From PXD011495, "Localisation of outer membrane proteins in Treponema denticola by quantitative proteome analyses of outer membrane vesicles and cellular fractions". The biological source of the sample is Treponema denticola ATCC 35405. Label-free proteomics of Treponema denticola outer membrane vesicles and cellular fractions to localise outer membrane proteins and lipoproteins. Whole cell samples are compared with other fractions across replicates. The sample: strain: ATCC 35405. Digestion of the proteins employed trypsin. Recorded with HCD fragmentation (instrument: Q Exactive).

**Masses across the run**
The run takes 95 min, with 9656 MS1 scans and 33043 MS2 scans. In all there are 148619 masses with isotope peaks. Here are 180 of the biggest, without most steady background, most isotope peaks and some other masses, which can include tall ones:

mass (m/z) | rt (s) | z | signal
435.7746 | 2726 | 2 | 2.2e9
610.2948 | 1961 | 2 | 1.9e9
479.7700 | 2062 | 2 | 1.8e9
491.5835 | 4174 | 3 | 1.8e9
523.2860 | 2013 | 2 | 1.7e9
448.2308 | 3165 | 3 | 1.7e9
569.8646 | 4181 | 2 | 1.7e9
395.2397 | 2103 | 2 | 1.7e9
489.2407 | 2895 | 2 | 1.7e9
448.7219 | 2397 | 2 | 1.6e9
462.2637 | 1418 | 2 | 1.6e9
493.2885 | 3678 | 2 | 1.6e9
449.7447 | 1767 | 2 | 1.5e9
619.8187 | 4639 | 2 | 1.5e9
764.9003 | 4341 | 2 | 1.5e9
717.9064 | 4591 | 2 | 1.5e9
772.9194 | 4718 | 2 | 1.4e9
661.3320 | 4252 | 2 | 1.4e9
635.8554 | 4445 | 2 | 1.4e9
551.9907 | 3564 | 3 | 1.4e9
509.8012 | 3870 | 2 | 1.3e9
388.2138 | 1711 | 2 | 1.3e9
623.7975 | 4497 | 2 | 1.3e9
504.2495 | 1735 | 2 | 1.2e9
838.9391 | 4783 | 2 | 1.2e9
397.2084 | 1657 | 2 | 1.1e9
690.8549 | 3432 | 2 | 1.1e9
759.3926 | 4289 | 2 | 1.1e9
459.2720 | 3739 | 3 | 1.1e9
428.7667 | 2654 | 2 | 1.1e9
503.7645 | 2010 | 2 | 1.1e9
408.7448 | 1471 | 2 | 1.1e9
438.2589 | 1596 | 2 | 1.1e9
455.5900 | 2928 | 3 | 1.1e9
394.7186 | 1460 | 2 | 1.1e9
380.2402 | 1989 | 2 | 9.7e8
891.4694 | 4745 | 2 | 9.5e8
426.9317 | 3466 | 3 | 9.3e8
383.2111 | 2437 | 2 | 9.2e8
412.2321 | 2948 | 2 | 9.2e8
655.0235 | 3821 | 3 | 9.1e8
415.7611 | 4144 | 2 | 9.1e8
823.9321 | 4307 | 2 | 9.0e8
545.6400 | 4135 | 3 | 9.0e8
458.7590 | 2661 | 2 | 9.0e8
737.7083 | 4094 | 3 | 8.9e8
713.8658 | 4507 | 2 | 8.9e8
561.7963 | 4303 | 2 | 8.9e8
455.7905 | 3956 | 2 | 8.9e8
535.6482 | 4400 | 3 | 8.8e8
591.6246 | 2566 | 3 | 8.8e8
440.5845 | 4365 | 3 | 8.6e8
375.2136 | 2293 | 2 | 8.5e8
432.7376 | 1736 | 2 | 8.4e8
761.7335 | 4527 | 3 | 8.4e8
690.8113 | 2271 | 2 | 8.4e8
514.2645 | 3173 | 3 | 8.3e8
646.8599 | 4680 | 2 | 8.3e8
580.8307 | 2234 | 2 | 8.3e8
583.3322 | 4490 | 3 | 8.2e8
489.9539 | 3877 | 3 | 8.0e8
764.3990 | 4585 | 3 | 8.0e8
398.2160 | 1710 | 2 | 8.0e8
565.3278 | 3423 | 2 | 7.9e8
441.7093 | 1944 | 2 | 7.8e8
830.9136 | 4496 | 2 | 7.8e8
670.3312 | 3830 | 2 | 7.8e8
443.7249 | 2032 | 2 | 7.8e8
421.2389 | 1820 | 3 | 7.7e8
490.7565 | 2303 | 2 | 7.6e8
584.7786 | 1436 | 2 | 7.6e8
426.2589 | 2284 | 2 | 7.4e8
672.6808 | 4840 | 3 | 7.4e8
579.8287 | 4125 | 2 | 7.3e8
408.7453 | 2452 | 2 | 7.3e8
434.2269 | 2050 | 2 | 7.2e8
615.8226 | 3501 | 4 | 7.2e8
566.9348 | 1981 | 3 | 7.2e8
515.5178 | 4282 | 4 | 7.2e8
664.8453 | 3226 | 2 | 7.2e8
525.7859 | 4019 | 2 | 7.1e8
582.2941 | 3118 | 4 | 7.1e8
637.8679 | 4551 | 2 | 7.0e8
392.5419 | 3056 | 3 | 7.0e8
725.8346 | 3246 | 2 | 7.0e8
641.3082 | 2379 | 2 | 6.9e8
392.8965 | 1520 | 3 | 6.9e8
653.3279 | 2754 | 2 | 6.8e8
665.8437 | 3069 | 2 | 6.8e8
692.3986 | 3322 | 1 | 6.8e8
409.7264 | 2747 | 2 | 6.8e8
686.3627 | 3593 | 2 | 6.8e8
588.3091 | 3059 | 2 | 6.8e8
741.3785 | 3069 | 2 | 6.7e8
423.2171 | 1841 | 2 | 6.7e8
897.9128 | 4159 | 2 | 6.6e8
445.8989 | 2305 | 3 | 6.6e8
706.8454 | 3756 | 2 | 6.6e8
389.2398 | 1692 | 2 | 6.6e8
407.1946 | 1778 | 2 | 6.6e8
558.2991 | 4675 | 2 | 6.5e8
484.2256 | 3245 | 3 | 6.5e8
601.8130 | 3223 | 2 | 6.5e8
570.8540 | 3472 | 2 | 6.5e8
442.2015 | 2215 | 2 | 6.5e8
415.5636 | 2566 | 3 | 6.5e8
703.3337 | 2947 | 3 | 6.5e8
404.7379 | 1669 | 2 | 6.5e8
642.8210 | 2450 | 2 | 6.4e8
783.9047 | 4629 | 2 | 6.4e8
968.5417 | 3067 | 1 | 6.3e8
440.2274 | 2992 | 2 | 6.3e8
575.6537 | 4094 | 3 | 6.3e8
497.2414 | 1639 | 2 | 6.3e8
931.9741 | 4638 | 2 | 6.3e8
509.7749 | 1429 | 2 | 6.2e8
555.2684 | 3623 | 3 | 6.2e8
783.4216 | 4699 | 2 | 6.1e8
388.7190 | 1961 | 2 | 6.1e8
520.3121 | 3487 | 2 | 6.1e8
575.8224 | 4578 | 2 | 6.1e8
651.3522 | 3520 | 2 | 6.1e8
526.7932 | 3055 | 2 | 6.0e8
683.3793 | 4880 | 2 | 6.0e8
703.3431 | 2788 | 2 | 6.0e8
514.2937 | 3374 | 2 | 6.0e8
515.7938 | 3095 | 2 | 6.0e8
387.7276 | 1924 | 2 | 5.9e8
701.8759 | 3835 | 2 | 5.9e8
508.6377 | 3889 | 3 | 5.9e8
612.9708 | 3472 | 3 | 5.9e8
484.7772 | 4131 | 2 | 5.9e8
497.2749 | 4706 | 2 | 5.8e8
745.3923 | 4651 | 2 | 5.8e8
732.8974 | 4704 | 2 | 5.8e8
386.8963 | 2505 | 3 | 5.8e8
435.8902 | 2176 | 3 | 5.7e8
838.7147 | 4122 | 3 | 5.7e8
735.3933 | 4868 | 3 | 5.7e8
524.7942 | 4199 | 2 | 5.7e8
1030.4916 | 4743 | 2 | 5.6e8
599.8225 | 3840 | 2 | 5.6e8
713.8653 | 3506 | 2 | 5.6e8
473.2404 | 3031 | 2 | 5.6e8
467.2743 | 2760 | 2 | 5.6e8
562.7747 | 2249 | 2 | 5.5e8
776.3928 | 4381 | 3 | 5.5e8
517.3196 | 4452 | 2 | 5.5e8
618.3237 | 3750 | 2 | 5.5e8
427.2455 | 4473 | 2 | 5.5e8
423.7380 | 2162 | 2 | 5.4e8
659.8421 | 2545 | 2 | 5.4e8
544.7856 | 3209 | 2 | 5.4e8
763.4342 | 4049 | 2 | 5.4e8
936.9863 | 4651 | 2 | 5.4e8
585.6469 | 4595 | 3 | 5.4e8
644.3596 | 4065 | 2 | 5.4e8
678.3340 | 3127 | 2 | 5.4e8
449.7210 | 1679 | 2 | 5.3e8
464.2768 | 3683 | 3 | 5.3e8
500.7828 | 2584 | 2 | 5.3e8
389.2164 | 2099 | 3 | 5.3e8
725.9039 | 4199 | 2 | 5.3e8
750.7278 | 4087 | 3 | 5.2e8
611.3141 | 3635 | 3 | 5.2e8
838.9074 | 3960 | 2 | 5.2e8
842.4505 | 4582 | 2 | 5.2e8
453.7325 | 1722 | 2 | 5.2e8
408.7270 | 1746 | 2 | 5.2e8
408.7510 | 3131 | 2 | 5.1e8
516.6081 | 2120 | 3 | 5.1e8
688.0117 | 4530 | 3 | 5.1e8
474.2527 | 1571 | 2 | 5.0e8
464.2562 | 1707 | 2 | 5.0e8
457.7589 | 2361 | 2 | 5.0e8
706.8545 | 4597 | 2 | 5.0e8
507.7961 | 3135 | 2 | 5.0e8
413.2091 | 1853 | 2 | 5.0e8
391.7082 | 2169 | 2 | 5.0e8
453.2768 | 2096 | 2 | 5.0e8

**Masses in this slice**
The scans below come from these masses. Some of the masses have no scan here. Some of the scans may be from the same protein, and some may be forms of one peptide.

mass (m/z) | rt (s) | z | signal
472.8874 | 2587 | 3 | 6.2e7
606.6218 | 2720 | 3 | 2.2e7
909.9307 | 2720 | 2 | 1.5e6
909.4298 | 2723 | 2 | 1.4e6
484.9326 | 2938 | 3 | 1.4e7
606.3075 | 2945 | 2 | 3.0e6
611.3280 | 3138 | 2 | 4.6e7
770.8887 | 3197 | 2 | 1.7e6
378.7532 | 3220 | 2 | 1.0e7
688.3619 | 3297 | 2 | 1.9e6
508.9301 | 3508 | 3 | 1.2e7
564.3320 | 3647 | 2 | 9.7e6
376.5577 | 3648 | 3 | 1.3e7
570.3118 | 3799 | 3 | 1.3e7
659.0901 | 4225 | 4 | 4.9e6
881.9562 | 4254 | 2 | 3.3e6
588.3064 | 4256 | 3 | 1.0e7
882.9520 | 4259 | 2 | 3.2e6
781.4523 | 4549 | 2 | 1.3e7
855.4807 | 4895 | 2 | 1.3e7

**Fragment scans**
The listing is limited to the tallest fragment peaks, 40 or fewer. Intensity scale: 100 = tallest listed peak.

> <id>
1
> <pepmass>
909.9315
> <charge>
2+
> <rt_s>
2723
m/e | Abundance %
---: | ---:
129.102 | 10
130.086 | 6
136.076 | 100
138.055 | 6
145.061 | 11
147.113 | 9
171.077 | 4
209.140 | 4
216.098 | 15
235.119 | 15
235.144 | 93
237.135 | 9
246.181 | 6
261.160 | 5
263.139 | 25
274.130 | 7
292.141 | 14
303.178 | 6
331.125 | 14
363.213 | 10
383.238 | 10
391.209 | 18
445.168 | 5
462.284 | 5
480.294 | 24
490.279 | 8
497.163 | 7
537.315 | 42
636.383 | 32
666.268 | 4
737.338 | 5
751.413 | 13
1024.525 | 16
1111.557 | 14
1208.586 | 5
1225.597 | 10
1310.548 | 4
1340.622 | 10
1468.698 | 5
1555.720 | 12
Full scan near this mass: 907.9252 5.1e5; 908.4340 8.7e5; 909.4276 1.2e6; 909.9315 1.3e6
Fragment annotation:
  136.076 Imm-Y
  235.144 a2
  537.315 y5
  636.383 y6
  263.139 b2
  480.294 y4
  391.209 internal VGPH
  1024.525 y9
  216.098 internal SGA
  235.119 internal PH
  292.141 internal GPH
  1111.557 y10
  331.125 internal SGAD
  751.413 y7
  1555.720 y15
  145.061 internal SG
  1225.597 y11
  383.238 y3
  1340.622 y12
  129.102 y1-18
  147.113 y1
  237.135 internal HV
  130.086 y1-17
  246.181 y2
  462.284 y4-18
  1468.698 y14
  209.140 internal HV-28
Interpretation: YVSGADNSLC[+57.0215]DVGPHVK via the M+1 peak
Match confidence: 0.99
From: N-acetyltransferase domain-containing protein (TDE_1481, Q73MM7)

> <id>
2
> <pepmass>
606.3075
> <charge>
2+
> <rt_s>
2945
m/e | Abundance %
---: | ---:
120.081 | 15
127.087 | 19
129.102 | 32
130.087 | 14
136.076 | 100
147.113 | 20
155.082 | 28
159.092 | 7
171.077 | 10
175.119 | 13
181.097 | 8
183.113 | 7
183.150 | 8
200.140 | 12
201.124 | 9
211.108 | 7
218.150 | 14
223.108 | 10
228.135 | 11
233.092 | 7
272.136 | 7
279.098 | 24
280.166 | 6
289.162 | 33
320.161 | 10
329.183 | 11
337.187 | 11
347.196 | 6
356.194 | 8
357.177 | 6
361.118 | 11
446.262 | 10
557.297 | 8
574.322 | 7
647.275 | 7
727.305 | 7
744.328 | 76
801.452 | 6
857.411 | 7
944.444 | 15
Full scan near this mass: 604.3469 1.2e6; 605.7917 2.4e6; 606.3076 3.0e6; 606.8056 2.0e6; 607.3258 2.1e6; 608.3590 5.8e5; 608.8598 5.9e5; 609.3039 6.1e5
Fragment annotation:
  744.328 y7
  289.162 y2
  155.082 b2
  127.087 a2
  944.444 y9
  175.119 y1
  337.187 b4-18
  647.275 y6
  857.411 y8
  272.136 y2-17
  727.305 y7-17
Interpretation: GPLSLPGGEDNR
Match confidence: 0.99
From: N-acetyltransferase domain-containing protein (TDE_1481, Q73MM7)

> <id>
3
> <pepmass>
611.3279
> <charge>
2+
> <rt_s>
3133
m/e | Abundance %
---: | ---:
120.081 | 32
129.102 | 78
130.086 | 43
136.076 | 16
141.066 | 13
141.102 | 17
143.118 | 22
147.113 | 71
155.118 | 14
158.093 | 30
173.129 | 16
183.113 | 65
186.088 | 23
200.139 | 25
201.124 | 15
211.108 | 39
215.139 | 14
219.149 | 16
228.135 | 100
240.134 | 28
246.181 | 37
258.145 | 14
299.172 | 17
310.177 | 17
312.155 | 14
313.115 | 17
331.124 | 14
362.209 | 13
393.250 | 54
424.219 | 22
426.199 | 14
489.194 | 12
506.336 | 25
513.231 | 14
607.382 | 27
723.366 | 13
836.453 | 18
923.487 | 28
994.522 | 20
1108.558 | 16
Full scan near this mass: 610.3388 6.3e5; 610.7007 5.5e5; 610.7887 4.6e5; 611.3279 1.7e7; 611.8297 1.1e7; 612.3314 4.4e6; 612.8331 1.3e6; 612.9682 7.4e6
Fragment annotation:
  228.135 b2
  129.102 y1-18
  147.113 y1
  393.250 y3
  130.086 y1-17
  211.108 b2-17
  246.181 y2
  120.081 Imm-F
  158.093 internal NA-28
  923.487 y8
  607.382 y5
  200.139 a2
  506.336 y4
  186.088 internal NA
  994.522 y9
  836.453 y7
  313.115 internal NDT-18
  299.172 b3
  1108.558 y10
  215.139 internal TL
  331.124 internal NDT
  362.209 internal TLF
Interpretation: INASNDTLFVK
Match confidence: 0.99
From: Conserved domain protein (TDE_0132, Q73RF7)

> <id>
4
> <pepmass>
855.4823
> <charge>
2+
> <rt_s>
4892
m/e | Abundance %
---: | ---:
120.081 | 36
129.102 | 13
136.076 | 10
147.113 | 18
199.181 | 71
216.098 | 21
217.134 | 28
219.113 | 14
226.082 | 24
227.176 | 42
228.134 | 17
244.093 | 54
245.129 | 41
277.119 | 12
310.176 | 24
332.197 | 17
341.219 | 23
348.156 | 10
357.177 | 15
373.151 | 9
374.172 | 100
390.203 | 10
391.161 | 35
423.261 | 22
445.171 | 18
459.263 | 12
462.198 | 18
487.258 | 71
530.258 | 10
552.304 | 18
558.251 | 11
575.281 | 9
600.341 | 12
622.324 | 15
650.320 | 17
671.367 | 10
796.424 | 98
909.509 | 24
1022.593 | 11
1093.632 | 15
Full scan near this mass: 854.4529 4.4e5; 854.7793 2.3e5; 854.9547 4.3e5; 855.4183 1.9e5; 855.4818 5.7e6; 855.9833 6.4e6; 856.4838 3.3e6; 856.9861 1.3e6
Fragment annotation:
  374.172 internal PFE
  796.424 y6
  199.181 a2
  487.258 internal LPFE
  227.176 b2
  120.081 Imm-F
  391.161 internal NEF
  310.176 y2
  909.509 y7
  341.219 b3
  423.261 y3
  147.113 y1
  552.304 y4
  462.198 internal NEFA
  332.197 internal FAL
  650.320 internal PFELY
  357.177 internal LNE
  1093.632 y9
  129.102 y1-18
  1022.593 y8
  390.203 internal FEL
  136.076 Imm-Y
  348.156 internal EFA
  373.151 internal NEF-18
Interpretation: LLNEFALLPFELYK
Match confidence: 0.99
From: N-acetyltransferase domain-containing protein (TDE_1481, Q73MM7)

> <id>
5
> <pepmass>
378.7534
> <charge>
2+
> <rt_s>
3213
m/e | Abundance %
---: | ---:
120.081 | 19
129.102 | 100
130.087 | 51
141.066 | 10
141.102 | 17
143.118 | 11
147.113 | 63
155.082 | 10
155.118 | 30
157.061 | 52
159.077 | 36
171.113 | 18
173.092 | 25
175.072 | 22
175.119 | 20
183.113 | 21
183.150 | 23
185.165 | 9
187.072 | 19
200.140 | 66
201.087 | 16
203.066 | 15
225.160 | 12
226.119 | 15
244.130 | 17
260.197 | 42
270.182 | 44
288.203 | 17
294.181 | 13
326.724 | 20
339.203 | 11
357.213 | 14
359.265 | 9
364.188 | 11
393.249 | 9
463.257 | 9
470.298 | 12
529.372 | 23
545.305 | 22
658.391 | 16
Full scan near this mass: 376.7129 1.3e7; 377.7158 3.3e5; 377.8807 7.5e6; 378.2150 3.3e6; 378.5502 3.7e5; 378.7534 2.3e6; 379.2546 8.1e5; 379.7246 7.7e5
Fragment annotation:
  129.102 y1-18
  200.140 a2
  147.113 y1
  130.087 y1-17
  270.182 internal GLV
  260.197 y2
  529.372 y5
  359.265 y3
Interpretation: NIGLVIK
Match confidence: 0.95
From: AAA+ ATPase domain-containing protein (TDE_0582, Q73Q62)

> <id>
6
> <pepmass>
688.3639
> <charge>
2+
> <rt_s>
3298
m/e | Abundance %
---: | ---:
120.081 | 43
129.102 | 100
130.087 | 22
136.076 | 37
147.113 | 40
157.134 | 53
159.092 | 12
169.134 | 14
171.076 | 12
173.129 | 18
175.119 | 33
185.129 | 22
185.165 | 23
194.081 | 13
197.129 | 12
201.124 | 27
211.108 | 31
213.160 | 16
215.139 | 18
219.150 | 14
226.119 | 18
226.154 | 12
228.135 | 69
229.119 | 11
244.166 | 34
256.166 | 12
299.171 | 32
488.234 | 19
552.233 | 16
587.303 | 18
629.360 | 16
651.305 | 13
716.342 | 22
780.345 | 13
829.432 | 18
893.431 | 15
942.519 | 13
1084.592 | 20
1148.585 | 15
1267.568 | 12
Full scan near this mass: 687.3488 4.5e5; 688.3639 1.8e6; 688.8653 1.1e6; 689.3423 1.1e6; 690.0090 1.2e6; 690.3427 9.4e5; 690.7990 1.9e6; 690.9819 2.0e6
Fragment annotation:
  129.102 y1-18
  228.135 b2
  147.113 y1
  299.171 b3
  211.108 b2-17
  130.087 y1-17
  716.342 y6-64
  1084.592 y10-64
  488.234 y4-64
  829.432 y7-64
  587.303 y5-64
  552.233 y4
  1148.585 y10
  893.431 y7
  651.305 y5
  942.519 y8-64
  780.345 y6
  256.166 internal AAL
Interpretation: VQAALLEVM[+15.9949]EEK
Match confidence: 0.99
From: AAA+ ATPase domain-containing protein (TDE_0582, Q73Q62)

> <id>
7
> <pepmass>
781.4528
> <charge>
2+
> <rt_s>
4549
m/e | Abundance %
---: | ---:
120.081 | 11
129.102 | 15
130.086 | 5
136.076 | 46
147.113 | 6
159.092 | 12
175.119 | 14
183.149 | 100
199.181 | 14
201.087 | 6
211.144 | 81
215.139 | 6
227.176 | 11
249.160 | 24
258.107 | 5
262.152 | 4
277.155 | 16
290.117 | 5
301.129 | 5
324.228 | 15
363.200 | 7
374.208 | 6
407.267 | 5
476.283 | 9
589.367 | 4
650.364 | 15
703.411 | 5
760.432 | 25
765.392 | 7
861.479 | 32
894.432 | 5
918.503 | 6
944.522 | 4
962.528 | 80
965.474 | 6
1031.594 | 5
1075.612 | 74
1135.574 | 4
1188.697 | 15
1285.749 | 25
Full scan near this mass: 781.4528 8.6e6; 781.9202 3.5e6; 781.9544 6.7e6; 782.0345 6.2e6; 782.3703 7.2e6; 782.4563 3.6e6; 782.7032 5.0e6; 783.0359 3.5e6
Fragment annotation:
  183.149 internal PI-28
  211.144 internal PI
  962.528 y9
  1075.612 y10
  136.076 Imm-Y
  861.479 y8
  1285.749 y12
  760.432 y7
  249.160 a2
  277.155 b2
  1188.697 y11
  324.228 internal PII
  175.119 y1
  199.181 internal II-28
  227.176 internal II
  476.283 y4
  363.200 y3
  374.208 b3
  215.139 internal IT
  703.411 y6
  944.522 y9-18
  262.152 y2
  589.367 y5
Interpretation: LYPIITTGNIITSR
Match confidence: 0.99
From: AAA+ ATPase domain-containing protein (TDE_0582, Q73Q62)

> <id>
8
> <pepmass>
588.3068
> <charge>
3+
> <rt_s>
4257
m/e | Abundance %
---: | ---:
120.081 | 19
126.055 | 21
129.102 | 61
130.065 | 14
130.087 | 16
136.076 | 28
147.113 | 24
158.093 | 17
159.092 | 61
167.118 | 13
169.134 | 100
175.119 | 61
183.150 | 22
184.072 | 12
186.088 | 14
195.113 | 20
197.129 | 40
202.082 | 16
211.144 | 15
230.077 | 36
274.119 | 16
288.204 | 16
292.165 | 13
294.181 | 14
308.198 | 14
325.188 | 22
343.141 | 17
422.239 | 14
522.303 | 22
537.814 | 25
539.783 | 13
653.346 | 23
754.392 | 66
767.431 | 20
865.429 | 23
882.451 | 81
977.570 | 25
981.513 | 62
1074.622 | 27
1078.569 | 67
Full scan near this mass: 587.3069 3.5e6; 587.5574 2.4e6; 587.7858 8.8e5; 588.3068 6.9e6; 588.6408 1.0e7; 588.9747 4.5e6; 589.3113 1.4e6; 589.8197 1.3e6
Fragment annotation:
  159.092 Imm-W
  129.102 y1-18
  230.077 b2
  136.076 Imm-Y
  1074.622 y9
  537.814 y9^2
  977.570 y8
  147.113 y1
  767.431 y6
  130.087 y1-17
  202.082 a2
  308.198 internal PPI
  294.181 internal VPP
Interpretation: NDSSWVPPIISEYKK
Match confidence: 0.90
From: N-acetyltransferase domain-containing protein (TDE_1481, Q73MM7)

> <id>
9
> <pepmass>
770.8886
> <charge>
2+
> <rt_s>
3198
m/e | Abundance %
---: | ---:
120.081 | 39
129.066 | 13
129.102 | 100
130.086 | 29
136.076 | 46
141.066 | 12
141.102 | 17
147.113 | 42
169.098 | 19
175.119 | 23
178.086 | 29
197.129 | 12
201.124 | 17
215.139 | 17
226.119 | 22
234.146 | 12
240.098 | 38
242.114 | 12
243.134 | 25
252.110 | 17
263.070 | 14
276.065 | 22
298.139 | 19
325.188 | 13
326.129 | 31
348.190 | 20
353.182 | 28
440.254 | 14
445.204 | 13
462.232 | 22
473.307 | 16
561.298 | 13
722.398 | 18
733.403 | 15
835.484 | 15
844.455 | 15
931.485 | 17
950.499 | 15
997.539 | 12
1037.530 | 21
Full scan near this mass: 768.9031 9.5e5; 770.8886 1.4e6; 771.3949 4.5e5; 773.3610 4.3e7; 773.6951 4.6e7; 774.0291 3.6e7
Fragment annotation:
  129.102 y1-18
  147.113 y1
  120.081 Imm-F
  130.086 y1-17
  462.232 y4
  1037.530 y9
  348.190 y3
  950.499 y8
  263.070 b2
  440.254 b4-64
  561.298 y5
  445.204 y4-17
  234.146 y2
Interpretation: M[+15.9949]DKISLFEVNNSK
Match confidence: 0.99
From: N-acetyltransferase domain-containing protein (TDE_1481, Q73MM7)

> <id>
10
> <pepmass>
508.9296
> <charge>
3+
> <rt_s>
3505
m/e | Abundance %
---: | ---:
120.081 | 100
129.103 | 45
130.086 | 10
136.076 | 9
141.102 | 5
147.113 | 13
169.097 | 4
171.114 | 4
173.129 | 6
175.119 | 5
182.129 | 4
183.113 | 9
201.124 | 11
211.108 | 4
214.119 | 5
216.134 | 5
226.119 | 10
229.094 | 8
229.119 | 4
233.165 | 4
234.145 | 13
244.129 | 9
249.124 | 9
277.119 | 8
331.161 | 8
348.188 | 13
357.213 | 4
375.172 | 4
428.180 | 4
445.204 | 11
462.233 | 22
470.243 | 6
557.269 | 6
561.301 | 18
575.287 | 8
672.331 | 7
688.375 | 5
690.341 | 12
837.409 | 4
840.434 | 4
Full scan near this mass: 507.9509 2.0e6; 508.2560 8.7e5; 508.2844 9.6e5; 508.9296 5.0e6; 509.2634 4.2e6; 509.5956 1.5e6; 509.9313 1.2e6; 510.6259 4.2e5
Against scan 9, this peptide measures about 16.00 Da lighter. Shared peaks include that scan's y1, y2, y3, y4 and y5.
Fragment annotation:
  120.081 Imm-F
  129.103 y1-18
  462.233 y4
  561.301 y5
  147.113 y1
  348.188 y3
  234.145 y2
  690.341 y6
  201.124 internal IS
  445.204 y4-17
  130.086 y1-17
  183.113 internal IS-18
  244.129 internal DK
  249.124 internal FE-28
  331.161 y3-17
  277.119 internal FE
  575.287 b5
  229.094 internal NN
  672.331 y6-18
  470.243 b4-18
  173.129 internal IS-28
  214.119 internal VN
  688.375 b6
  216.134 y2-18
  357.213 internal DKI
  211.108 internal EV-18
  229.119 internal EV
  837.409 y7
  375.172 b3
Interpretation: MDKISLFEVNNSK
Match confidence: 0.99
From: N-acetyltransferase domain-containing protein (TDE_1481, Q73MM7)

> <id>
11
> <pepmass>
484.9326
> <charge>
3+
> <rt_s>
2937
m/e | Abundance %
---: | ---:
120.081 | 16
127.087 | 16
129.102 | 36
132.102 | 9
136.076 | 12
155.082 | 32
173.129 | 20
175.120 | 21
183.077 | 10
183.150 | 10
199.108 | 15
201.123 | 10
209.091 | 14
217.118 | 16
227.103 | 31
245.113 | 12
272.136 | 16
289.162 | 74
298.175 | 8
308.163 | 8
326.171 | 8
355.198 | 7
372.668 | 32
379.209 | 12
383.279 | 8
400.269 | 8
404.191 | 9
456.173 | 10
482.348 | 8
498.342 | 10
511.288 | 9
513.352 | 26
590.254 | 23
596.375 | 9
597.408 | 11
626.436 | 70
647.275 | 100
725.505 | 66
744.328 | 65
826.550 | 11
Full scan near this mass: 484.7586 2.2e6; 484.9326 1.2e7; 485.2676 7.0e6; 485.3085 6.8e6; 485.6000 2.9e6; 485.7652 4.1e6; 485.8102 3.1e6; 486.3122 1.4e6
Compared with scan 2, the neutral mass is about 241.18 Da heavier. Shared peaks include scan 2's y1, y2, y6 and y7.
Fragment annotation:
  647.275 y6
  289.162 y2
  744.328 y7
  372.668 y7^2
  590.254 y5
  175.120 y1
  272.136 y2-17
  456.173 internal PGGED
  404.191 y3
  596.375 b6
  298.175 internal PLS
  355.198 internal GPLS
Interpretation: IKGPLSLPGGEDNR
Match confidence: 0.99
From: N-acetyltransferase domain-containing protein (TDE_1481, Q73MM7)

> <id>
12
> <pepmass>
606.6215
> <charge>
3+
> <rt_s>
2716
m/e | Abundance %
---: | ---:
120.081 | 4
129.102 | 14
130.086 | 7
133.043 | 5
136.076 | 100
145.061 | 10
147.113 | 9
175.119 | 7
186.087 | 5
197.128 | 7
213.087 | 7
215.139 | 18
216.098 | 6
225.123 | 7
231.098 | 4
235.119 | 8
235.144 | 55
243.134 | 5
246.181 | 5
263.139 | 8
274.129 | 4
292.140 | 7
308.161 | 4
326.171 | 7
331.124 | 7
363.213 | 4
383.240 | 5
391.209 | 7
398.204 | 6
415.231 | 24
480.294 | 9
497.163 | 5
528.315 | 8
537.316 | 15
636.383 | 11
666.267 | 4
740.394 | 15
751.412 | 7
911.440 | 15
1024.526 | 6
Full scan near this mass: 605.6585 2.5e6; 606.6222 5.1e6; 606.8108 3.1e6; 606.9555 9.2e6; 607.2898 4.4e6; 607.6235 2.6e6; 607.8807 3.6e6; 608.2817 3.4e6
Fragment annotation:
  136.076 Imm-Y
  235.144 a2
  911.440 y8
  537.316 y5
  129.102 y1-18
  636.383 y6
  145.061 internal SG
  480.294 y4
  147.113 y1
  263.139 b2
  235.119 internal PH
  130.086 y1-17
  391.209 internal VGPH
  292.140 internal GPH
  751.412 y7
  331.124 internal SGAD
  216.098 internal SGA
  1024.526 y9
  133.043 Imm-C(cam)
  383.240 y3
  246.181 y2
Interpretation: YVSGADNSLC[+57.0215]DVGPHVK
Match confidence: 0.99
From: N-acetyltransferase domain-containing protein (TDE_1481, Q73MM7)

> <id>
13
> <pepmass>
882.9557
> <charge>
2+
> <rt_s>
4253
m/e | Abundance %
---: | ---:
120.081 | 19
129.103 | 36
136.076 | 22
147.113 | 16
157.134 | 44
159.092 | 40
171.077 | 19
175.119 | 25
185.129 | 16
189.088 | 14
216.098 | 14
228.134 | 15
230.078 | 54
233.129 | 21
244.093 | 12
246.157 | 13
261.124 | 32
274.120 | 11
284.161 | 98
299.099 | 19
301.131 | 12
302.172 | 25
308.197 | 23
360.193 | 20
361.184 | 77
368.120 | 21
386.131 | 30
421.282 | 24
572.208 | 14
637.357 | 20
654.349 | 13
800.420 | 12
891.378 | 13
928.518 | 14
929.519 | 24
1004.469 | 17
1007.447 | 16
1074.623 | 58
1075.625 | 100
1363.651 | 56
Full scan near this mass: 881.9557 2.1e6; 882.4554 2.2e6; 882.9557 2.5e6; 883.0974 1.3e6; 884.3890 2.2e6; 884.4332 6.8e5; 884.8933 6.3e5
Fragment annotation:
  1075.625 y9+i
  1074.623 y9
  230.078 b2
  159.092 Imm-W
  129.103 y1-18
  386.131 b4-18
  421.282 internal PPII
  308.197 internal PPI
  136.076 Imm-Y
  637.357 internal PPIISE
  299.099 b3-18
  147.113 y1
  572.208 b5-18
  654.349 y5
Interpretation: NDSSWVPPIISEYKK via the M+2 peak
Match confidence: 0.85
From: N-acetyltransferase domain-containing protein (TDE_1481, Q73MM7)

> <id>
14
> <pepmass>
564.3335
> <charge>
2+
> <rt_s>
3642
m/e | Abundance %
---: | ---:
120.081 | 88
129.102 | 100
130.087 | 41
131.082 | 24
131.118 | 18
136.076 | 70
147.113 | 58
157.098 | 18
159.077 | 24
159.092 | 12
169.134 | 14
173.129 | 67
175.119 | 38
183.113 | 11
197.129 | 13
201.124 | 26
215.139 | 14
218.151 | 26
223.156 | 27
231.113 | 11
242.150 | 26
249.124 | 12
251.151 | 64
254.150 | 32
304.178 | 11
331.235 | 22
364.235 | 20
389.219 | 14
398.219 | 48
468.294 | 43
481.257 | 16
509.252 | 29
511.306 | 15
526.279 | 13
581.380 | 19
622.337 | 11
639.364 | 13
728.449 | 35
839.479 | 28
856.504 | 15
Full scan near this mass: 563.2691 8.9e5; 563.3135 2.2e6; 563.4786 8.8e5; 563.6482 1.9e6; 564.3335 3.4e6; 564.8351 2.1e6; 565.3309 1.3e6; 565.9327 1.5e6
Fragment annotation:
  129.102 y1-18
  120.081 Imm-F
  251.151 internal LH
  147.113 y1
  398.219 internal FLH
  468.294 y4
  130.087 y1-17
  728.449 y6
  254.150 b3-18
  839.479 y7-17
  223.156 internal LH-28
  242.150 internal LQ
  218.151 y2
  201.124 y2-17
  159.077 b2
  131.082 a2
  331.235 y3
  364.235 internal LHL
  581.380 y5
  856.504 y7
  511.306 internal FLHL
  389.219 internal LQF
  526.279 internal QFLH
Interpretation: ASLQFLHLAK
Match confidence: 0.99
From: AAA+ ATPase domain-containing protein (TDE_0582, Q73Q62)

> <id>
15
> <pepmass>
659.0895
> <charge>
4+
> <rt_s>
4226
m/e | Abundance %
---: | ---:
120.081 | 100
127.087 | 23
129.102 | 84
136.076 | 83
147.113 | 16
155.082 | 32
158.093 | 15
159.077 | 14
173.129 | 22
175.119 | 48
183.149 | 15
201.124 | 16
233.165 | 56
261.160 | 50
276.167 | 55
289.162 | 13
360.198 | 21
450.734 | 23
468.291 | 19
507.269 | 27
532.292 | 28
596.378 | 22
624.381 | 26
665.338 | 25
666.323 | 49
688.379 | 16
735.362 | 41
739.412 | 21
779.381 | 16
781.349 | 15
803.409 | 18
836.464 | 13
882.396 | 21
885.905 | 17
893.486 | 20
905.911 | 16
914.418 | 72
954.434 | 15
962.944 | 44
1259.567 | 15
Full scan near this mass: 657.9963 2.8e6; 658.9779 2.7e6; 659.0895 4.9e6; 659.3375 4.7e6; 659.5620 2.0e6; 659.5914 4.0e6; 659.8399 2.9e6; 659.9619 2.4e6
Compared with scan 11, the neutral mass is about 1180.55 Da heavier. Shared peaks include that scan's b6 and y1. Shifted by that mass, divided by the ion's charge: that scan's y7^2 to 962.944 (y17^2 here).
Fragment annotation:
  120.081 Imm-F
  914.418 y16^2
  233.165 internal FI-28
  276.167 y2
  261.160 internal FI
  666.323 y5
  175.119 y1
  962.944 y17^2
  735.362 y12^2
  155.082 internal GP
  127.087 internal GP-28
  596.378 b6
  173.129 internal LS-28
  882.396 y7
  885.905 y15^2
  201.124 internal LS
  905.911 y16-17^2
  158.093 y1-17
  781.349 y6
  954.434 y17-17^2
Interpretation: IKGPLSLPGGEDNRGFITDNFETR
Match confidence: 0.90
From: N-acetyltransferase domain-containing protein (TDE_1481, Q73MM7)

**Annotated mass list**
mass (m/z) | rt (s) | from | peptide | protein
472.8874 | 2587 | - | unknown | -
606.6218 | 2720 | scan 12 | YVSGADNSLC[+57.0215]DVGPHVK | N-acetyltransferase domain-containing protein (Q73MM7)
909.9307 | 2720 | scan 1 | YVSGADNSLC[+57.0215]DVGPHVK via the M+1 peak | N-acetyltransferase domain-containing protein (Q73MM7)
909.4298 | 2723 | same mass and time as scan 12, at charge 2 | YVSGADNSLC[+57.0215]DVGPHVK | N-acetyltransferase domain-containing protein (Q73MM7)
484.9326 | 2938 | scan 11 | IKGPLSLPGGEDNR | N-acetyltransferase domain-containing protein (Q73MM7)
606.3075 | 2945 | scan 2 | GPLSLPGGEDNR | N-acetyltransferase domain-containing protein (Q73MM7)
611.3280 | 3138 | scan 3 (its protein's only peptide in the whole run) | INASNDTLFVK | Conserved domain protein (Q73RF7) (rests on one peptide)
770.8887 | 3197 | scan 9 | M[+15.9949]DKISLFEVNNSK | N-acetyltransferase domain-containing protein (Q73MM7)
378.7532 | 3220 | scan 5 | NIGLVIK | AAA+ ATPase domain-containing protein (Q73Q62)
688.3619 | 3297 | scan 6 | VQAALLEVM[+15.9949]EEK | AAA+ ATPase domain-containing protein (Q73Q62)
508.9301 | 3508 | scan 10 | MDKISLFEVNNSK | N-acetyltransferase domain-containing protein (Q73MM7)
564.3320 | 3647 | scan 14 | ASLQFLHLAK | AAA+ ATPase domain-containing protein (Q73Q62)
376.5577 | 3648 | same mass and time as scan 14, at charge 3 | ASLQFLHLAK | AAA+ ATPase domain-containing protein (Q73Q62)
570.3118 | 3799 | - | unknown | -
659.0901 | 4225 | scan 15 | IKGPLSLPGGEDNRGFITDNFETR | N-acetyltransferase domain-containing protein (Q73MM7)
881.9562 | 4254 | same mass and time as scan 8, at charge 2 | NDSSWVPPIISEYKK | N-acetyltransferase domain-containing protein (Q73MM7)
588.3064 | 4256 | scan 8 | NDSSWVPPIISEYKK | N-acetyltransferase domain-containing protein (Q73MM7)
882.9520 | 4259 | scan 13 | NDSSWVPPIISEYKK via the M+2 peak | N-acetyltransferase domain-containing protein (Q73MM7)
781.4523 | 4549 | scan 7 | LYPIITTGNIITSR | AAA+ ATPase domain-containing protein (Q73Q62)
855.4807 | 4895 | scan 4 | LLNEFALLPFELYK | N-acetyltransferase domain-containing protein (Q73MM7)

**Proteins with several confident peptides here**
- Scans 1, 2, 4, 8, 9, 10, 11, 12, 13 and 15: 7 peptides of N-acetyltransferase domain-containing protein (TDE_1481, Q73MM7). These scans cover residues 1-59 and 122-145 of its 378 residues.
- Scans 5, 6, 7 and 14: 4 peptides of AAA+ ATPase domain-containing protein (TDE_0582, Q73Q62). These scans cover residues 13-19, 120-131, 201-214 and 251-260 of its 322 residues.